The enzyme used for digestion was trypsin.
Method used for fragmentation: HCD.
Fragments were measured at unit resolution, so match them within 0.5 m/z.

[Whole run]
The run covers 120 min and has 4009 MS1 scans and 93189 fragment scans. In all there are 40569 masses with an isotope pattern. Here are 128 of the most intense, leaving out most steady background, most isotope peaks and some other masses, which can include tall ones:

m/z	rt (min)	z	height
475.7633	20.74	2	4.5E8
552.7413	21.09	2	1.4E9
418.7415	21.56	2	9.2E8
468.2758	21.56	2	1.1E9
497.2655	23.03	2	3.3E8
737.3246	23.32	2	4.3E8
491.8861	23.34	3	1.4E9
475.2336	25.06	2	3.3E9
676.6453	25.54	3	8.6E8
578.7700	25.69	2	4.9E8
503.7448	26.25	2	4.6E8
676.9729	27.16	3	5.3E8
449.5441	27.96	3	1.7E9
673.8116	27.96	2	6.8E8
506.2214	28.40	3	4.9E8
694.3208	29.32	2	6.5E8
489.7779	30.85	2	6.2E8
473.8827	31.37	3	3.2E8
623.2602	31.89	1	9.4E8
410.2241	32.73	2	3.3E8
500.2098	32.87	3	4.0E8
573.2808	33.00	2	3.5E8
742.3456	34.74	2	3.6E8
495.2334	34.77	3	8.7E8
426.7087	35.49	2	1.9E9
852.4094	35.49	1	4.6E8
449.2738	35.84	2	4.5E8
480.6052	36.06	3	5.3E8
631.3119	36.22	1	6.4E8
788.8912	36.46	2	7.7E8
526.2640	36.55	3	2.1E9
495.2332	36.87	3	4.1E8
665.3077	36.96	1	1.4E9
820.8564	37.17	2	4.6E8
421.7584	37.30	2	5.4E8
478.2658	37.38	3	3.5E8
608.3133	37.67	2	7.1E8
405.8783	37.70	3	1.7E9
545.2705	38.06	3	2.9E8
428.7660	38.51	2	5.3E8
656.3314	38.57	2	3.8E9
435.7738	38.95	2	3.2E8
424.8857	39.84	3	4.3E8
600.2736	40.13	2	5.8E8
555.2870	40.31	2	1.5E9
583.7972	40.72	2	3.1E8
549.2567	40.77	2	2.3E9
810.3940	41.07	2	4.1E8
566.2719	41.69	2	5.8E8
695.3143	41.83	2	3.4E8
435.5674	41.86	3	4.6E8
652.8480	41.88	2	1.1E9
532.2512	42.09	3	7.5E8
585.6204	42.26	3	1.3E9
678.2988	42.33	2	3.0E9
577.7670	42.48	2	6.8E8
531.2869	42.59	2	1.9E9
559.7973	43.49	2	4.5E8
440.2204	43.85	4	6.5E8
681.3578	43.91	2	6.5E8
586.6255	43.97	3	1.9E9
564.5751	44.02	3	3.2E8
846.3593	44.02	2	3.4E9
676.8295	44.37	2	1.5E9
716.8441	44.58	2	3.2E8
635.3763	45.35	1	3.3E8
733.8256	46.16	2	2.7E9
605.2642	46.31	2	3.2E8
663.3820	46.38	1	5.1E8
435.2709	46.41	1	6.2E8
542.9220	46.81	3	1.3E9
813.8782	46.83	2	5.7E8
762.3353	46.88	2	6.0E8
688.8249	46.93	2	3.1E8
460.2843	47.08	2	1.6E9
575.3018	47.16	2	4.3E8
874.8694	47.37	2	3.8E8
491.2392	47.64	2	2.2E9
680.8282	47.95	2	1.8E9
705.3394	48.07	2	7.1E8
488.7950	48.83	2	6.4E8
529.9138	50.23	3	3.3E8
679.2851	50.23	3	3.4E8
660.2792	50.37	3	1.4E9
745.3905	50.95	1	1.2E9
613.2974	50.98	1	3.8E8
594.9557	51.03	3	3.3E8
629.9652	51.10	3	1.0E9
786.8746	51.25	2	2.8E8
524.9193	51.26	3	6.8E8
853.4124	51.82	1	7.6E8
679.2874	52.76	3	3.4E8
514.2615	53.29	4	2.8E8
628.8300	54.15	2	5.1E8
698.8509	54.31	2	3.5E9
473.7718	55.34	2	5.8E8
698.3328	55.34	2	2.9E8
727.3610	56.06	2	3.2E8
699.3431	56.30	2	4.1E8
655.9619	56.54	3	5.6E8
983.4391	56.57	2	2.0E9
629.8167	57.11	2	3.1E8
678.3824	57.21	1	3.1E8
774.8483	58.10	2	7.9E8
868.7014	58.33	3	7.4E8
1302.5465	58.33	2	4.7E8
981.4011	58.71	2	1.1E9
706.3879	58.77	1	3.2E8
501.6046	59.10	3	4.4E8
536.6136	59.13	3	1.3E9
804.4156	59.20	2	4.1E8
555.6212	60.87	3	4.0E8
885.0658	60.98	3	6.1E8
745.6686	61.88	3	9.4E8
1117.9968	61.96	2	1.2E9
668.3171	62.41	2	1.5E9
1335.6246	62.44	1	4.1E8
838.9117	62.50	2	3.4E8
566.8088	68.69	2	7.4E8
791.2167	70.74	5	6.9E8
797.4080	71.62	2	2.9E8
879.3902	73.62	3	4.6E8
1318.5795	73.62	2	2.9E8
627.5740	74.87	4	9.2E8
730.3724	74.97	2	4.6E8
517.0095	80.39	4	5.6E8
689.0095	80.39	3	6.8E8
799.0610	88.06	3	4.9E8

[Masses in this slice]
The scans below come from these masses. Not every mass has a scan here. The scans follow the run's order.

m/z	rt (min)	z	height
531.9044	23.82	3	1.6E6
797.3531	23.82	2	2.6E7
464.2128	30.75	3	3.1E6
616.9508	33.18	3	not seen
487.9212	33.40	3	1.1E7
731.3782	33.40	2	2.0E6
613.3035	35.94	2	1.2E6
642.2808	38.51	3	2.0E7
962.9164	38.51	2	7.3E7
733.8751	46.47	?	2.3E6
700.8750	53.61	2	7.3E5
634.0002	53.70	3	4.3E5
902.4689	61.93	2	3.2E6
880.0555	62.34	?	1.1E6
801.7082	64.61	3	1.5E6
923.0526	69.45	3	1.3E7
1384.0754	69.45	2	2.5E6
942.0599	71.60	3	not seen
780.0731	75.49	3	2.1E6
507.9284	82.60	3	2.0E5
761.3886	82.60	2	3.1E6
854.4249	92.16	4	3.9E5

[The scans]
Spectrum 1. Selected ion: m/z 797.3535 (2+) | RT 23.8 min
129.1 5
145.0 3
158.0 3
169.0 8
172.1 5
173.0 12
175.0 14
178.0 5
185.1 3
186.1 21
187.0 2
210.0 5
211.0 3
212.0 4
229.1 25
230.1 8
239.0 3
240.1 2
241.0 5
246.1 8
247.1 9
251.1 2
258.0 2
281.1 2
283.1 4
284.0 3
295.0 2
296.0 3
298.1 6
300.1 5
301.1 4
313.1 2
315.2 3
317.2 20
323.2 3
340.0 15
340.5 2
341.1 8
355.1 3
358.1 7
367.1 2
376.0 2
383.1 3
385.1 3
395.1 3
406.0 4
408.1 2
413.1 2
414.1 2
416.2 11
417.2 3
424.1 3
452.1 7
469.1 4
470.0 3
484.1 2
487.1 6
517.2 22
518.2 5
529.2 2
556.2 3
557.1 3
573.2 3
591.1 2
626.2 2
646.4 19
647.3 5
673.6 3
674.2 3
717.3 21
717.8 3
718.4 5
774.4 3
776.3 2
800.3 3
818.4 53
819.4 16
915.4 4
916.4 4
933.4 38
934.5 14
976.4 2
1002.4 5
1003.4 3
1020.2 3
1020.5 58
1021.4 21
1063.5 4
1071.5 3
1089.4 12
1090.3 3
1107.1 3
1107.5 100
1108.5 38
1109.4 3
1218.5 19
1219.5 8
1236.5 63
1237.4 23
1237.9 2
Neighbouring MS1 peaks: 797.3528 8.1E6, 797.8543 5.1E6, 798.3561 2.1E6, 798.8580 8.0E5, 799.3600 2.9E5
Peptide: GDGQESSDTAETVAAR
Estimated probability: 0.99
Fragment annotation:
  1107.5 y11+
  1236.5 y12+
  1020.5 y10+
  818.4 y8+
  1108.5 y11+ iso1
  933.4 y9+
  229.1 y2-NH3+
  1237.4 y12+ iso1
  517.2 y5+
  717.3 y7+
  1021.4 y10+ iso1
  317.2 y3+
  646.4 y6+
  1218.5 y12-H2O+
  819.4 y8+ iso1
  340.0 b4-H2O+
  934.5 y9+ iso1
  175.0 y1+
  173.0 b2+
  1089.4 y11-H2O+
  416.2 y4+
  246.1 y2+
  230.1 b3+
  358.1 b4+
  487.1 b5+
  647.3 y6+ iso1
  518.2 y5+ iso1
  1002.4 y10-H2O+
  300.1 y3-NH3+
  469.1 b5-H2O+
  212.0 b3-H2O+
  915.4 y9-H2O+
  1090.3 y11-H2O+ iso1
  158.0 y1-NH3+
  800.3 y8-H2O+
  145.0 a2+
  557.1 b6-NH3+
  556.2 b6-H2O+
  417.2 y4+ iso1
  776.3 b8+

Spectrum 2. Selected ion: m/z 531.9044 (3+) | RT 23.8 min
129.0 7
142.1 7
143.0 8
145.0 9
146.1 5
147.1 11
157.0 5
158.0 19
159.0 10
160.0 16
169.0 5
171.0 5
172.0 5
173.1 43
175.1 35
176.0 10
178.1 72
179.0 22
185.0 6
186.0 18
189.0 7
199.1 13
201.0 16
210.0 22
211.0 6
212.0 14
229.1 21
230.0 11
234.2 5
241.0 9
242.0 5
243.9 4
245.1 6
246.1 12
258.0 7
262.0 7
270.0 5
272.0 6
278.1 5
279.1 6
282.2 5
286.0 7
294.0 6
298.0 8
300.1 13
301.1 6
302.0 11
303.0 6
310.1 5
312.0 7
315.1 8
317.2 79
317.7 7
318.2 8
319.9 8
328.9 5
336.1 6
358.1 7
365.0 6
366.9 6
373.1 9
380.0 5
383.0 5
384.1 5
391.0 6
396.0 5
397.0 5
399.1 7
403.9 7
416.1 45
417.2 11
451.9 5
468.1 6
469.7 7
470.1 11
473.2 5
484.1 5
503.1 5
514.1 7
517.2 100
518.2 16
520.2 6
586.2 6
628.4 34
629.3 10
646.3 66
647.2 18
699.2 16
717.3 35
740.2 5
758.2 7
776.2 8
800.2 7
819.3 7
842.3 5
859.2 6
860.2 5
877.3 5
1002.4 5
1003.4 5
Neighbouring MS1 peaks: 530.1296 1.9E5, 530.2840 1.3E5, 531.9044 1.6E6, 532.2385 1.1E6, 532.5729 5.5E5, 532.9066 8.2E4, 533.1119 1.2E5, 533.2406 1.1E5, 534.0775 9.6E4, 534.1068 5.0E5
Same neutral mass as scan 1, at another charge and at about the same time. Shared peaks include scan 1's b8+, y1+, y2+, y3+, y4+, y5+, y6+ and y7+.
Peptide: GDGQESSDTAETVAAR
Estimated probability: 0.99
Fragment annotation:
  517.2 y5+
  317.2 y3+
  646.3 y6+
  416.1 y4+
  173.1 b2+
  717.3 y7+
  175.1 y1+
  229.1 y2-NH3+
  158.0 y1-NH3+
  647.2 y6+ iso1
  518.2 y5+ iso1
  699.2 y7-H2O+
  212.0 b3-H2O+
  300.1 y3-NH3+
  246.1 y2+
  470.1 b5-NH3+
  417.2 y4+ iso1
  145.0 a2+
  776.2 b8+
  358.1 b4+
  877.3 b9+

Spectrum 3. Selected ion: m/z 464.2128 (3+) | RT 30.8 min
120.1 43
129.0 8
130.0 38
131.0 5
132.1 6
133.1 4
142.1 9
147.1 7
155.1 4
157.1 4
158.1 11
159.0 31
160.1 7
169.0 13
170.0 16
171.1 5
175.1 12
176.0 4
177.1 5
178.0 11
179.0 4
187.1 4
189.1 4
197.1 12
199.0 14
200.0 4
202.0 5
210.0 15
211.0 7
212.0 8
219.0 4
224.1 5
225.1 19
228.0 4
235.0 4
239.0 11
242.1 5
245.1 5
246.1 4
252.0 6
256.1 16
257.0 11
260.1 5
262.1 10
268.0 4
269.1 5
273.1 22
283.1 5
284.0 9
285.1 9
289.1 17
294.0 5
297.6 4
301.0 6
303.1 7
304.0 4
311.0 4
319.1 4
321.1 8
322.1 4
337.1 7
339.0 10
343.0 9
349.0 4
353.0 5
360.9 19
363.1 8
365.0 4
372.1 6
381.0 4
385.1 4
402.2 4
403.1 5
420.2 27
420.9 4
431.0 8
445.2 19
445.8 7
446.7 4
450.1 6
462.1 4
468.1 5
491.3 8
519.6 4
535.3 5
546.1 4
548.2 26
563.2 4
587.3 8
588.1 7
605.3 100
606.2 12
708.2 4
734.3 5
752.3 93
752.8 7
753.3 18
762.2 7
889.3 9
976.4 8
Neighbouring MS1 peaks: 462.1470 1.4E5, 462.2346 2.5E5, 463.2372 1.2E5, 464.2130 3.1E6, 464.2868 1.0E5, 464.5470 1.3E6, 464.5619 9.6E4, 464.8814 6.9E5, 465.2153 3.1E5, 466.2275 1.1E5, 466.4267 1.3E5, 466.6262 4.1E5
Peptide: NWNSHFGGAGTSR
Estimated probability: 0.98
Fragment annotation:
  605.3 y7+
  752.3 y8+
  120.1 immonium F
  159.0 immonium W
  420.2 y4+
  548.2 y6+
  273.1 a2+
  445.2 y9++
  175.1 y1+
  606.2 y7+ iso1
  158.1 y1-NH3+
  262.1 y2+
  889.3 y9+
  284.0 b2-NH3+
  587.3 y7-H2O+
  491.3 y5+
  976.4 y10+
  363.1 y3+
  303.1 y7++
  301.0 b2+
  245.1 y2-NH3+
  403.1 y4-NH3+
  402.2 y4-H2O+
  157.1 y1-H2O+

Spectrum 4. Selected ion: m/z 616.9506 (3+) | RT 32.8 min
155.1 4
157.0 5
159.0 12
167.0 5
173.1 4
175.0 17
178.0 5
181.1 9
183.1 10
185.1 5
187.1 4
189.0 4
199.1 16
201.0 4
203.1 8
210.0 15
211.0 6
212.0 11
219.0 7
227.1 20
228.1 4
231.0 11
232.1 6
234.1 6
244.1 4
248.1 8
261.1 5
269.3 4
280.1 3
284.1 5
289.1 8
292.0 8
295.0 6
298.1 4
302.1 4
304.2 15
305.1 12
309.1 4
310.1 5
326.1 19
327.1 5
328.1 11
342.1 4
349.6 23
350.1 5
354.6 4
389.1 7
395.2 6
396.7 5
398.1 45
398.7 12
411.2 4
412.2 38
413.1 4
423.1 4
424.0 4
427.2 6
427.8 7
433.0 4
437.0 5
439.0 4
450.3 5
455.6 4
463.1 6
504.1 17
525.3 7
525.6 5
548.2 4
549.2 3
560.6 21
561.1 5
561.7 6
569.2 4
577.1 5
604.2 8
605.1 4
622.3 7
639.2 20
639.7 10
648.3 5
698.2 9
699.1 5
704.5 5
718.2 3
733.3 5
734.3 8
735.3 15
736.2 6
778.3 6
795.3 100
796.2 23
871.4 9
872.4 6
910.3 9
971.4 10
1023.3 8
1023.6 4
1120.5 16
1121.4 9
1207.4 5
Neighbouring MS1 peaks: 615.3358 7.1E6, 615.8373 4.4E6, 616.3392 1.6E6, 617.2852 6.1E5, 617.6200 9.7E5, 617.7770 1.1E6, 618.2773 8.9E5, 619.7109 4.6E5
Peptide: GGPETEASPLDPH(+57.02)AEER
Estimated probability: 0.70
Fragment annotation:
  795.3 y6+
  398.1 y6++
  796.2 y6+ iso1
  349.6 y5++
  560.6 y9++
  504.1 y4+
  175.0 y1+
  1120.5 y9+
  304.2 y2+
  212.0 b3+
  639.7 y11++
  698.2 y5+
  1121.4 y9+ iso1
  910.3 y7+
  604.2 y10++
  778.3 y6-NH3+
  699.1 y5+ iso1
  1207.4 y10+
  704.5 y12++

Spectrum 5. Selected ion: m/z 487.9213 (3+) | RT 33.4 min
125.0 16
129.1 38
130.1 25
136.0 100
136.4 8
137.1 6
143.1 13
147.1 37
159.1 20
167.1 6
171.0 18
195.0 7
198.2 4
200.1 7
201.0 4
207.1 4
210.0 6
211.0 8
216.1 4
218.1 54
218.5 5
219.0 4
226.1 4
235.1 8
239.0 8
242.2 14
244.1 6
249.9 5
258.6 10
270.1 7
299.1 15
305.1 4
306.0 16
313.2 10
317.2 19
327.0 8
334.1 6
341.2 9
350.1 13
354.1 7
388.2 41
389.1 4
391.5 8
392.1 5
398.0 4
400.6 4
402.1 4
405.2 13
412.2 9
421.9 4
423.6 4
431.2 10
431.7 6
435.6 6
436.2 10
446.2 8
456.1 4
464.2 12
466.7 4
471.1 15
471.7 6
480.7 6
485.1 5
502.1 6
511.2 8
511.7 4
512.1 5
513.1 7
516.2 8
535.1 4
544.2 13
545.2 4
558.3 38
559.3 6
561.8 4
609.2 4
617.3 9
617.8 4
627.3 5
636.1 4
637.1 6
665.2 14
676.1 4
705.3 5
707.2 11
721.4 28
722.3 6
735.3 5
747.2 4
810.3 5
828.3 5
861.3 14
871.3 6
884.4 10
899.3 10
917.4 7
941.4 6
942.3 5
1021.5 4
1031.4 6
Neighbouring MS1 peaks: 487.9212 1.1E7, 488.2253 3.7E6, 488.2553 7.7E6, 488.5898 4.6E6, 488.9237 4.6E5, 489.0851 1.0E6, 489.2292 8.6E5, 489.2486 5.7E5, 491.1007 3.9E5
Peptide: NPQTHYYAVAVAK
Estimated probability: 0.99
Fragment annotation:
  136.0 immonium Y
  218.1 y2+
  388.2 y4+
  558.3 y6+
  129.1 y1-H2O+
  147.1 y1+
  721.4 y7+
  159.1 y3++
  317.2 y3+
  299.1 y3-H2O+
  884.4 y8+
  341.2 y9+++
  511.2 y9++
  200.1 y2-H2O+
  559.3 y6+ iso1
  722.3 y7+ iso1
  1021.5 y9+
  561.8 y10++
  389.1 y4+ iso1

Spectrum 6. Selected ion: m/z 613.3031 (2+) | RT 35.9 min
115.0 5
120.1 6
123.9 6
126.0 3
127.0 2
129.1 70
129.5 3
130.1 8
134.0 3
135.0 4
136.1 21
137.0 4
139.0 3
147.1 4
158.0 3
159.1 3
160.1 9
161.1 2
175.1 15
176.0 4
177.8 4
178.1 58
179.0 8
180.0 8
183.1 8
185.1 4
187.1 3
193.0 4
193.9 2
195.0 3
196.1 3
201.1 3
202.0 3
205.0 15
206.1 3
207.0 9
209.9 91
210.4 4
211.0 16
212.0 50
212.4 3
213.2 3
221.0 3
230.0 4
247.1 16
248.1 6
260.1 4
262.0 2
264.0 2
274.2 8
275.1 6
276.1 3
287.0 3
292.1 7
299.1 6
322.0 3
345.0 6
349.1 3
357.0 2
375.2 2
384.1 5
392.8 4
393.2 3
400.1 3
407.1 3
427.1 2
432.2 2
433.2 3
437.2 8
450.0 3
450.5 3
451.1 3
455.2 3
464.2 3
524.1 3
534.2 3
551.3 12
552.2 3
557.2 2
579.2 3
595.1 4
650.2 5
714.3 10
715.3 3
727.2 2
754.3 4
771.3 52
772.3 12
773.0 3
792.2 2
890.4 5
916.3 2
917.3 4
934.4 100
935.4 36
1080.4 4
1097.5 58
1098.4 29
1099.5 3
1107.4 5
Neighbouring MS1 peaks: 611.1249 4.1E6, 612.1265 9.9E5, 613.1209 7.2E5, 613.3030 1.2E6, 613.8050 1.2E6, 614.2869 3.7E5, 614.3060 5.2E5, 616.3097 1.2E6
Peptide: KYYGYTGAFR
Estimated probability: 0.99
Fragment annotation:
  934.4 y8+
  1097.5 y9+
  771.3 y7+
  935.4 y8+ iso1
  1098.4 y9+ iso1
  136.1 immonium Y
  175.1 y1+
  551.3 y5+
  772.3 y7+ iso1
  714.3 y6+
  437.2 b3-H2O+
  274.2 b2-H2O+
  292.1 b2+
  120.1 immonium F
  917.3 y8-NH3+
  754.3 y7-NH3+
  534.2 y5-NH3+
  455.2 b3+
  393.2 y3+
  433.2 y4-NH3+
  552.2 y5+ iso1
  715.3 y6+ iso1
  432.2 y4-H2O+

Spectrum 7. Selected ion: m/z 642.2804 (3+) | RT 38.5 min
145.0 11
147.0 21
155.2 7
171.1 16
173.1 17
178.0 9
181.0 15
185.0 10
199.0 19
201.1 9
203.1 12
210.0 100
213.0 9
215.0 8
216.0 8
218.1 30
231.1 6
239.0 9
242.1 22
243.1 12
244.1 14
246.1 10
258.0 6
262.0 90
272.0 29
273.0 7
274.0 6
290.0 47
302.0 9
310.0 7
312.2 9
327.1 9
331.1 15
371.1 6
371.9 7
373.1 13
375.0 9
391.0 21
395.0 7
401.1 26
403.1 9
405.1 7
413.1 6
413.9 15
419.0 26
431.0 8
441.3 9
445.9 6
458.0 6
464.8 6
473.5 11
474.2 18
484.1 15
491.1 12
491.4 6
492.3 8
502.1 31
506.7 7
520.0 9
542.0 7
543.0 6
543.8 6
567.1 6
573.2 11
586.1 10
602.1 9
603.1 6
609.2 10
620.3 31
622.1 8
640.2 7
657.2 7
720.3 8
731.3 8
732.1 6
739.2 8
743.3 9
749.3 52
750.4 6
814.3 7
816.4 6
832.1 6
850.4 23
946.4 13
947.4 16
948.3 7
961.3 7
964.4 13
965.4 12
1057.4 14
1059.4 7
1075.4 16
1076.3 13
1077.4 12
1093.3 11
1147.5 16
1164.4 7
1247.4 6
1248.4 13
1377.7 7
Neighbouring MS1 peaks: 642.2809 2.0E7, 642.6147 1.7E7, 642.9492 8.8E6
Peptide: GAIEC(+57.02)ETAENTEEC(+57.02)IAK
Estimated probability: 0.99
Fragment annotation:
  749.3 y6+
  620.3 y5+
  218.1 y2+
  850.4 y7+
  242.1 b3+
  147.0 y1+
  947.4 y8-NH3+
  1075.4 b10+ or y9-H2O+
  1147.5 y10-NH3+
  331.1 y3+
  1057.4 b10-H2O+
  946.4 y8-H2O+
  964.4 y8+
  491.1 y4+
  1093.3 y9+
  246.1 y4++
  201.1 y2-NH3+
  743.3 b7-H2O+
  731.3 y6-H2O+
  948.3 y8-NH3+ iso1
  814.3 b8-H2O+
  961.3 b9+
  1164.4 y10+
  750.4 y6+ iso1
  371.1 b4+

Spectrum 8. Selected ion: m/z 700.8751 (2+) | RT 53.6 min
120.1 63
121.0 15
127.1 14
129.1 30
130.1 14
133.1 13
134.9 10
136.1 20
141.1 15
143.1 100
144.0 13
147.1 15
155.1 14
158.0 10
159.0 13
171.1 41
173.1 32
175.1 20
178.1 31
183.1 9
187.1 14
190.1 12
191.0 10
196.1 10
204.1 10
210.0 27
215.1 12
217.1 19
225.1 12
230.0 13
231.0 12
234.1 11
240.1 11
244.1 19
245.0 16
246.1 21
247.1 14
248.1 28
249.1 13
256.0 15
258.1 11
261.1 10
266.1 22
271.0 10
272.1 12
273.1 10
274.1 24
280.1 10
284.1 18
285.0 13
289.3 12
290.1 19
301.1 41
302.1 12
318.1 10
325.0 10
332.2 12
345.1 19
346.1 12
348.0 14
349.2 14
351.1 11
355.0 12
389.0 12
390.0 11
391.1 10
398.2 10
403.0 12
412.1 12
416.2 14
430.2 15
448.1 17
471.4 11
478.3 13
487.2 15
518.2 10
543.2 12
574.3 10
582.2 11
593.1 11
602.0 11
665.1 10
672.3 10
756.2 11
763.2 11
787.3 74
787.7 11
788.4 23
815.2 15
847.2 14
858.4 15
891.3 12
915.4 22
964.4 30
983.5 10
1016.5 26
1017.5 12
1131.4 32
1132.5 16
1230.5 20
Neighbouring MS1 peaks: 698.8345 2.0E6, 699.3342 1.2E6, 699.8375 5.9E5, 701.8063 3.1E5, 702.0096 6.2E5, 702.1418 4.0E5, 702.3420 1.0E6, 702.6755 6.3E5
Peptide: AVVDTGAPFIEGPK
Estimated probability: 0.99
Fragment annotation:
  143.1 a2+
  787.3 y7+
  120.1 immonium F
  301.1 y3+
  171.1 b2+
  1131.4 y11+
  129.1 y1-H2O+
  1016.5 y10+
  915.4 y9+
  1230.5 y12+
  244.1 y2+
  284.1 y3-NH3+
  1132.5 y11+ iso1
  858.4 y8+ or b9+
  147.1 y1+
  430.2 y4+
  412.1 y4-H2O+
  543.2 b6+ or y5+
  1017.5 y10+ iso1
  672.3 y6-H2O+

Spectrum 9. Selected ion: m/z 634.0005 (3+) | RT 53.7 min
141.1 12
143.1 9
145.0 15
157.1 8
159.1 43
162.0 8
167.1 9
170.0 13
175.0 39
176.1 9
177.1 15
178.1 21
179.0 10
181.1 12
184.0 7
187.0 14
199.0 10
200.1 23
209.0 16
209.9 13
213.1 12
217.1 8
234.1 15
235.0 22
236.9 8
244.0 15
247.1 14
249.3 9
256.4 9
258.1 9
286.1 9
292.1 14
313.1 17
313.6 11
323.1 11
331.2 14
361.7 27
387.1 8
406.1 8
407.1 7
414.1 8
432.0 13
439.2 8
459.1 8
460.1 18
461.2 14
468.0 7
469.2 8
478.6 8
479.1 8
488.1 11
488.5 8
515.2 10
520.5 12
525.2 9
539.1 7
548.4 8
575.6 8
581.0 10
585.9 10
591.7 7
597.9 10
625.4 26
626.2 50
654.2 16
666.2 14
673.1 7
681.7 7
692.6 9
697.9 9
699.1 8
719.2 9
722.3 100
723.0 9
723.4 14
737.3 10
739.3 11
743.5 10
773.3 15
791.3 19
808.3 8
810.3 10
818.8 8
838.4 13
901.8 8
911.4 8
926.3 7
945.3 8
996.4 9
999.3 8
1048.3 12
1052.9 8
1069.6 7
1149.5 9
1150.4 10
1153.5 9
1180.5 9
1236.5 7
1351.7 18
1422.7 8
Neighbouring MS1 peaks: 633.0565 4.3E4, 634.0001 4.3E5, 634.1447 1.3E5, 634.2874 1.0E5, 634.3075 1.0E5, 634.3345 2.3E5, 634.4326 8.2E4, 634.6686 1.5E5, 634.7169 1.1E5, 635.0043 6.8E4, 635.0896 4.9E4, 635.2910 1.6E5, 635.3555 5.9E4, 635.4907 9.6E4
Peptide: QVLHADSGPC(+57.02)LPHLLSR
Estimated probability: 0.99
Fragment annotation:
  722.3 y6+
  175.0 y1+
  361.7 y6++
  625.4 y5+
  200.1 a2+
  1351.7 y12+
  313.1 a3+ or y5++
  323.1 b3-H2O+
  488.1 y4+
  697.9 b13-H2O++
  1149.5 y10+
  575.6 y10++
  1422.7 y13+
  808.3 b8+
  157.1 y1-H2O+
  1236.5 y11+

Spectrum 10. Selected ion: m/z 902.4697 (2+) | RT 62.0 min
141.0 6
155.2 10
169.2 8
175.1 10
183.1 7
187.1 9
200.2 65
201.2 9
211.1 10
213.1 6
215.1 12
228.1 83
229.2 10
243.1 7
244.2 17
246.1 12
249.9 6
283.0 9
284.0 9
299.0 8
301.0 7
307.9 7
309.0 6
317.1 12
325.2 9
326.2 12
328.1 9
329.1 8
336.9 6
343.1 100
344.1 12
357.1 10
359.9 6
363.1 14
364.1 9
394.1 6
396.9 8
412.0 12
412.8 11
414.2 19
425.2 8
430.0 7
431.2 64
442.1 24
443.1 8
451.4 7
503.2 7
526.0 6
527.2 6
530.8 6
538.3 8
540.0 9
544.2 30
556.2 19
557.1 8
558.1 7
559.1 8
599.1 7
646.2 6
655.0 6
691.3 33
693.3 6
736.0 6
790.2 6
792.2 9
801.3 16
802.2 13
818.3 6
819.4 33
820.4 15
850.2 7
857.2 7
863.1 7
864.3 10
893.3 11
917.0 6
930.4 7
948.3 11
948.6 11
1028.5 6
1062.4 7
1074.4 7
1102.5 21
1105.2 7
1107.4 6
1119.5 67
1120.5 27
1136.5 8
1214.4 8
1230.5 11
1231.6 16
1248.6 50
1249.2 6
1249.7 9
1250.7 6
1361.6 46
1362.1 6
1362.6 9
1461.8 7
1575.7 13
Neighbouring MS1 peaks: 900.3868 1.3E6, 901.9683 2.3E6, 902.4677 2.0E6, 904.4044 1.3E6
Peptide: EGRSNVVDMLIMRGAR
Estimated probability: 0.99
Fragment annotation:
  343.1 b3+
  228.1 y2-H2O+
  544.2 b5+
  412.0 b4-H2O+
  246.1 y2+
  326.2 b3-NH3+
  893.3 p-H2O++
  175.1 y1+
  187.1 b2+
  325.2 b3-H2O+
  169.2 b2-H2O+
  1214.4 b11+
  1062.4 y9+
  1461.8 y13+
  930.4 y8-NH3+
  430.0 b4+
  857.2 b8+
  527.2 b5-NH3+

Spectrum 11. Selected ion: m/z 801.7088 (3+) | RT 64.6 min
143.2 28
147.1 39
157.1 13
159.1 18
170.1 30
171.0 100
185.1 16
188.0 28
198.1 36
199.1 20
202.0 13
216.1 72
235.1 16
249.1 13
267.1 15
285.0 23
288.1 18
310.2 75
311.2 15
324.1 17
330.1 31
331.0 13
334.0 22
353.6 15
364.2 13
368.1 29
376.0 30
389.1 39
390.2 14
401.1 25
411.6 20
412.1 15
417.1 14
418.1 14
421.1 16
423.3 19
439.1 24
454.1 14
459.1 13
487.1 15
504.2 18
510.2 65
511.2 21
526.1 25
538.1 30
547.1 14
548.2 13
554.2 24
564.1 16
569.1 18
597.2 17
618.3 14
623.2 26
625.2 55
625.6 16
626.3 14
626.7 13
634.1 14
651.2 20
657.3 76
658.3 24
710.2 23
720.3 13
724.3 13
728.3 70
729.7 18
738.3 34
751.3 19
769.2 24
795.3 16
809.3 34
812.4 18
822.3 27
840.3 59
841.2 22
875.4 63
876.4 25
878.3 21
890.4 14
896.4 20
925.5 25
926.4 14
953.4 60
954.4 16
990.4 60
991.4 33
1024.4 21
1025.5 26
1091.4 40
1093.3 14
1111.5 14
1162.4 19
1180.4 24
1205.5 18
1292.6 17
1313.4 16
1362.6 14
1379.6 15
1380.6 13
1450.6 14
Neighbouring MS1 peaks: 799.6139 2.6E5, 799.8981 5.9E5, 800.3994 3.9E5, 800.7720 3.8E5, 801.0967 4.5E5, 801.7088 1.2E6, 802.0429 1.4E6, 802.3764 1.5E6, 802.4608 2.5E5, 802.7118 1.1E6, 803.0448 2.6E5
Peptide: (+57.02)-GTSVDDHALASSNTDFAFSLYK
Estimated probability: 0.60
Fragment annotation:
  657.3 y5+
  310.2 y2+
  216.1 b2+
  728.3 y6+
  510.2 y4+
  875.4 y7+
  953.4 b9+
  990.4 y8+
  840.3 b8+
  1091.4 y9+
  147.1 y1+
  198.1 b2-H2O+
  991.4 y8+ iso1
  188.0 a2+
  822.3 b8-H2O+
  876.4 y7+ iso1
  658.3 y5+ iso1
  769.2 b7+
  285.0 b3-H2O+
  841.2 b8+ iso1
  1024.4 b10+
  511.2 y4+ iso1
  423.3 y3+
  1205.5 y10+
  1292.6 y11+
  954.4 b9+ iso1
  1379.6 y12+
  1450.6 y13+
  1362.6 y12-NH3+
  1111.5 b11+
  1380.6 y12+ iso1

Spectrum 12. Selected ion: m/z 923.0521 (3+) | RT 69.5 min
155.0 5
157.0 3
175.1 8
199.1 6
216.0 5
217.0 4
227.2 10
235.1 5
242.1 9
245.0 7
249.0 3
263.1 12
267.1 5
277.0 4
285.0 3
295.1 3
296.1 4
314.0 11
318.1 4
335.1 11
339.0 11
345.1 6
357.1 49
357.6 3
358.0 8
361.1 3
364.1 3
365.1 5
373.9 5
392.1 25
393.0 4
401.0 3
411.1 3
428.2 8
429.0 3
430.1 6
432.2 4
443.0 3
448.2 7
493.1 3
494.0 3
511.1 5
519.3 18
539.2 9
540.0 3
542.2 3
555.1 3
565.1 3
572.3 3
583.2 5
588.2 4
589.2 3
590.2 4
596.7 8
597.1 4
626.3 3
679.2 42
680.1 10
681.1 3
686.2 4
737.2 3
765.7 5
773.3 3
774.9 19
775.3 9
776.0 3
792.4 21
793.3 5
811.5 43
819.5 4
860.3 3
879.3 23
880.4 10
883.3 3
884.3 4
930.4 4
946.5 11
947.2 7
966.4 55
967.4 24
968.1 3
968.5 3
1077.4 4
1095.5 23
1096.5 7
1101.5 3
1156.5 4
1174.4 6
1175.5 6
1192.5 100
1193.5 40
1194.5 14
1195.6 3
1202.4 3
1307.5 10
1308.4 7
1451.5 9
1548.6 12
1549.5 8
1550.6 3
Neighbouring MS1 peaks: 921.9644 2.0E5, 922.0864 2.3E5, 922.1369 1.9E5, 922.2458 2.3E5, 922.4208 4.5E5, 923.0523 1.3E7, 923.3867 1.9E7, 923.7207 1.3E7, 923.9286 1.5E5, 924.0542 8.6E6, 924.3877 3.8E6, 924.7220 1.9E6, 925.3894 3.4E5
Peptide: FDEFFSQSC(+57.02)APGSDPESSLC(+57.02)ALC(+57.02)R
Estimated probability: 0.99
Fragment annotation:
  1192.5 y10+
  966.4 y8+
  679.2 y5+
  1193.5 y10+ iso1
  392.1 b3+
  967.4 y8+ iso1
  879.3 y7+
  1095.5 y9+
  792.4 y6+
  774.9 y14++
  519.3 y4+
  263.1 b2+
  1548.6 y14+
  335.1 y2+
  1307.5 y11+
  880.4 y7+ iso1
  680.1 y5+ iso1
  1451.5 y13+
  539.2 b4+
  175.1 y1+
  596.7 y10++
  1549.5 y14+ iso1
  245.0 b2-H2O+
  448.2 y3+
  1096.5 y9+ iso1
  1308.4 y11+ iso1
  793.3 y6+ iso1
  235.1 a2+
  1077.4 y9-H2O+
  686.2 b5+
  393.0 b3+ iso1
  318.1 y2-NH3+
  884.3 b7-NH3+
  883.3 b7-H2O+
  540.0 b4+ iso1
  1202.4 b10-NH3+
  364.1 a3+
  157.0 y1-H2O+
  773.3 b6+

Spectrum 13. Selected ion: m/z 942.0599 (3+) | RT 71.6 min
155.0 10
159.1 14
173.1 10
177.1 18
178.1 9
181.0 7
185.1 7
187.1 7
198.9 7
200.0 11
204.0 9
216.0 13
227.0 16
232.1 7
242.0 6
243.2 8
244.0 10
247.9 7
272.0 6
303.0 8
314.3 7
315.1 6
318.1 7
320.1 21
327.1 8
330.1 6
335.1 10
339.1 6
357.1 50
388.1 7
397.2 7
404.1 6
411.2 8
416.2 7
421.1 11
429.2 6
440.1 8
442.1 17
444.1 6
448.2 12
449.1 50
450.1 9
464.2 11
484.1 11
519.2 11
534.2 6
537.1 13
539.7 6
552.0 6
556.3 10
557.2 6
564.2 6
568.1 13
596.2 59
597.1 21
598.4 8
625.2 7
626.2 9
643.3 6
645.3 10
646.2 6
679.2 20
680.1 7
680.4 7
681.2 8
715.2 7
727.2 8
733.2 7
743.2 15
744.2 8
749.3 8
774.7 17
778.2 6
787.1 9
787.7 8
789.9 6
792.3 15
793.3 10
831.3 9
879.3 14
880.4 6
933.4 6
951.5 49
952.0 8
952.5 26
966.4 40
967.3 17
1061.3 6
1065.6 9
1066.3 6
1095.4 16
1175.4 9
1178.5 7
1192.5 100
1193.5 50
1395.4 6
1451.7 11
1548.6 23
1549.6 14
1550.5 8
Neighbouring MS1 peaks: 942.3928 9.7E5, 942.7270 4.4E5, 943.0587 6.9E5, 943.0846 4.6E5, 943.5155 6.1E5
Compared with scan 12, this peptide measures about 57.02 Da heavier. Shared peaks include that scan's y6+, y7+, y8+, y9+, y10+, y13+, y14+ and y14++. Shifted by that mass: scan 12's b2+ to 320.1, b3+ to 449.1, b4+ to 596.2, b5+ to 743.2.
Peptide: (+57.02)-FDEFFSQSC(+57.02)APGSDPESSLC(+57.02)ALC(+57.02)R
Estimated probability: 0.75
Fragment annotation:
  1192.5 y10+
  596.2 b4+
  449.1 b3+
  1193.5 y10+ iso1
  966.4 y8+
  1548.6 y14+
  320.1 b2+
  597.1 b4+ iso1
  679.2 y5+
  177.1 a1+
  967.3 y8+ iso1
  774.7 y14++
  1095.4 y9+
  792.3 y6+
  743.2 b5+
  879.3 y7+
  1549.6 y14+ iso1
  448.2 y3+
  421.1 a3+
  1451.7 y13+
  519.2 y4+
  335.1 y2+
  793.3 y6+ iso1
  1175.4 y10-NH3+
  450.1 b3+ iso1
  440.1 y7++
  744.2 b5+ iso1
  680.1 y5+ iso1
  715.2 a5+
  318.1 y2-NH3+
  880.4 y7+ iso1

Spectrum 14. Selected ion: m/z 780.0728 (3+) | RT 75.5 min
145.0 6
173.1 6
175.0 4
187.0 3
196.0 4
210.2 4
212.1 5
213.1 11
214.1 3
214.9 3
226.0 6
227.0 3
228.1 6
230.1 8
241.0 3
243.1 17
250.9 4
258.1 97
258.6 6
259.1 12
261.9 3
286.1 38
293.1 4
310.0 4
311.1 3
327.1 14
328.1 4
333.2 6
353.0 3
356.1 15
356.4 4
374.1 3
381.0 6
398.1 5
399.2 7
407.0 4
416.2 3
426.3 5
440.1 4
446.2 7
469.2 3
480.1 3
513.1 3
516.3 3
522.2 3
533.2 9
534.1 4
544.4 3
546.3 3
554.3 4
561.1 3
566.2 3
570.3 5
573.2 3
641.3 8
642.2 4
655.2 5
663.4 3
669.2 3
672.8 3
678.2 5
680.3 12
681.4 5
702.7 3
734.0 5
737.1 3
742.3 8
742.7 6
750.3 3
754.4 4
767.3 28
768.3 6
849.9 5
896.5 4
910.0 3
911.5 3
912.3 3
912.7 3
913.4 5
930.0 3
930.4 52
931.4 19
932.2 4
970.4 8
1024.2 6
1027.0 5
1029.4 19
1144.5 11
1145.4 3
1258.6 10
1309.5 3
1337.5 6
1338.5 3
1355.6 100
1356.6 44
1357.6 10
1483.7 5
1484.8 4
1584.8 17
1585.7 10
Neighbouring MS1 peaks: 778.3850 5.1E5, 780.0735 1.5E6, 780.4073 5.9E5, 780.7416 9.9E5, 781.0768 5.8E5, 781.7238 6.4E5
Peptide: (+57.02)-DILNQITKPNDVYSFSLASR
Estimated probability: 0.80
Also possible: D(+57.02)ILNQITKPNDVYSFSLASR (0.10)
Fragment annotation (first sequence):
  1355.6 y12+
  258.1 a2+
  930.4 y8+
  1356.6 y12+ iso1
  286.1 b2+
  767.3 y7+
  931.4 y8+ iso1
  1029.4 y9+
  1584.8 y14+
  680.3 y6+
  1144.5 y10+
  1585.7 y14+ iso1
  1258.6 y11+
  533.2 y5+
  641.3 b5+
  970.4 y17++
  399.2 b3+
  446.2 y4+
  145.0 a1+
  1337.5 y12-H2O+
  173.1 b1+
  768.3 y7+ iso1
  333.2 y3+
  1027.0 y18++
  1483.7 y13+
  681.4 y6+ iso1
  534.1 y5+ iso1
  1484.8 y13+ iso1
  642.2 b5+ iso1
  175.0 y1+
  754.4 b6+
  513.1 b4+
  1145.4 y10+ iso1
  750.3 y7-NH3+

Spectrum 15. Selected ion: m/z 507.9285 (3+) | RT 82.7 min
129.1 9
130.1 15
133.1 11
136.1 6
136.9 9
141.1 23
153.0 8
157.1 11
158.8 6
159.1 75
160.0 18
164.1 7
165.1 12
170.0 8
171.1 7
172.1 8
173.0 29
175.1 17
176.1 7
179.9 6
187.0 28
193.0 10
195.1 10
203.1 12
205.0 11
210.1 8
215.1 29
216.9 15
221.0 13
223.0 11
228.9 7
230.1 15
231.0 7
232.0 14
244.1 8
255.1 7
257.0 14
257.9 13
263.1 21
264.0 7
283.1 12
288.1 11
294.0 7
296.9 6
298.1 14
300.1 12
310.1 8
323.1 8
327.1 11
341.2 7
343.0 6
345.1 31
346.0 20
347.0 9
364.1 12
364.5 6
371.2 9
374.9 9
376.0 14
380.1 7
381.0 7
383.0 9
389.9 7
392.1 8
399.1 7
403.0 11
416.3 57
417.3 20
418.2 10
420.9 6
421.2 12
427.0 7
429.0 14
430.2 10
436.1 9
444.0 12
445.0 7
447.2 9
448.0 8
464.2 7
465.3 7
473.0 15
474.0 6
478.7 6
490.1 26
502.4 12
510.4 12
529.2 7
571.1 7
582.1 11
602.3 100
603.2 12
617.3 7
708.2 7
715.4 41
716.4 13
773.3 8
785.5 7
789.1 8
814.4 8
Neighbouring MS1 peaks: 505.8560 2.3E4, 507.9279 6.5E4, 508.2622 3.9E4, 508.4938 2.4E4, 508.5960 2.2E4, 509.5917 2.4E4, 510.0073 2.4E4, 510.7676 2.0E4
Peptide: DAGTFDTVLWAIGR
Estimated probability: 0.99
Fragment annotation:
  602.3 y5+
  159.1 immonium W
  416.3 y4+
  715.4 y6+
  345.1 b4+ or y3+
  215.1 y2-NH3+
  187.0 b2+
  417.3 y4+ iso1
  175.1 y1+
  232.0 y2+
  716.4 y6+ iso1
  603.2 y5+ iso1
  327.1 b4-H2O+ or y3-H2O+
  157.1 y1-H2O+
  814.4 y7+
  244.1 b3+
  708.2 b7+
  464.2 a5+

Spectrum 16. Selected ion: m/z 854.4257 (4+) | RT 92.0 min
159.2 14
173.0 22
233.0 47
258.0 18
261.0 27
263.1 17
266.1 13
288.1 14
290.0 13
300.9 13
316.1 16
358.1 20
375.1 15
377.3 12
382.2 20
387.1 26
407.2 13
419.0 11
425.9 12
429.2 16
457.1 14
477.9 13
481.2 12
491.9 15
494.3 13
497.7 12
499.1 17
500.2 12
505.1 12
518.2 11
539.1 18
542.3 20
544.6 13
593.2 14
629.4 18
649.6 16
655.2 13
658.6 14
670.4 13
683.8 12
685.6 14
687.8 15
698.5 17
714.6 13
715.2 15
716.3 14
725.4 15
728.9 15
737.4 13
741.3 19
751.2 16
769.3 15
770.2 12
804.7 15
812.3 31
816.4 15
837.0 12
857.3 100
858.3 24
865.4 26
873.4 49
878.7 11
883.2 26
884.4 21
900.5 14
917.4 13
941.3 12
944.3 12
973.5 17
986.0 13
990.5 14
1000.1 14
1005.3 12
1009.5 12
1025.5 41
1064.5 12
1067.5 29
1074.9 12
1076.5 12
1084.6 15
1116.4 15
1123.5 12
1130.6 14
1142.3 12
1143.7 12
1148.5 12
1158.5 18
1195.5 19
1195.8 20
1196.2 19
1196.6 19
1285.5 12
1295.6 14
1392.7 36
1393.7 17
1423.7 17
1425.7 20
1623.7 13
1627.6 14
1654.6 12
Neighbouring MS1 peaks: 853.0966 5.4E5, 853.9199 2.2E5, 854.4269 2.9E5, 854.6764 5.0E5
Peptide: AADEDKINPAPYLTC(+57.02)ESFPHAVDHILQHLL
Estimated probability: 0.99
Fragment annotation:
  857.3 b8+
  873.4 y7+
  1025.5 b10+
  1392.7 y12+
  387.1 b4+
  858.3 b8+ iso1
  1195.8 y20++
  382.2 y3+
  1158.5 y10+
  258.0 b3+
  1393.7 y12+ iso1
  429.2 b8++
  1295.6 y11+
  477.9 b9++
  1285.5 b12+
  878.7 y15++

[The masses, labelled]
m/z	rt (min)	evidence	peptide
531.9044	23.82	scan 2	GDGQESSDTAETVAAR
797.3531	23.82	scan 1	GDGQESSDTAETVAAR
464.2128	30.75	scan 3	NWNSHFGGAGTSR
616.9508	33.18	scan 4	GGPETEASPLDPH(+57.02)AEER (uncertain)
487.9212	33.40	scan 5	NPQTHYYAVAVAK
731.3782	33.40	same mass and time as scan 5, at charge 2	NPQTHYYAVAVAK
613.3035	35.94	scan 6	KYYGYTGAFR
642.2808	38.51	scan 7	GAIEC(+57.02)ETAENTEEC(+57.02)IAK
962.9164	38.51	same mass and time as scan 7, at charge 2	GAIEC(+57.02)ETAENTEEC(+57.02)IAK
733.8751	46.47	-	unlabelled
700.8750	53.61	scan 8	AVVDTGAPFIEGPK
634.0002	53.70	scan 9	QVLHADSGPC(+57.02)LPHLLSR
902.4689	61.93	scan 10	EGRSNVVDMLIMRGAR
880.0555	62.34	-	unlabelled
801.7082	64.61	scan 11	(+57.02)-GTSVDDHALASSNTDFAFSLYK (uncertain)
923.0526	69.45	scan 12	FDEFFSQSC(+57.02)APGSDPESSLC(+57.02)ALC(+57.02)R
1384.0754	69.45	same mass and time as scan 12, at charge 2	FDEFFSQSC(+57.02)APGSDPESSLC(+57.02)ALC(+57.02)R
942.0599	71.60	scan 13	(+57.02)-FDEFFSQSC(+57.02)APGSDPESSLC(+57.02)ALC(+57.02)R (uncertain)
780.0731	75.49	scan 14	(+57.02)-DILNQITKPNDVYSFSLASR (site uncertain)
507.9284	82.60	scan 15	DAGTFDTVLWAIGR
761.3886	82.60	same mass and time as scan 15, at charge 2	DAGTFDTVLWAIGR
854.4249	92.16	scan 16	AADEDKINPAPYLTC(+57.02)ESFPHAVDHILQHLL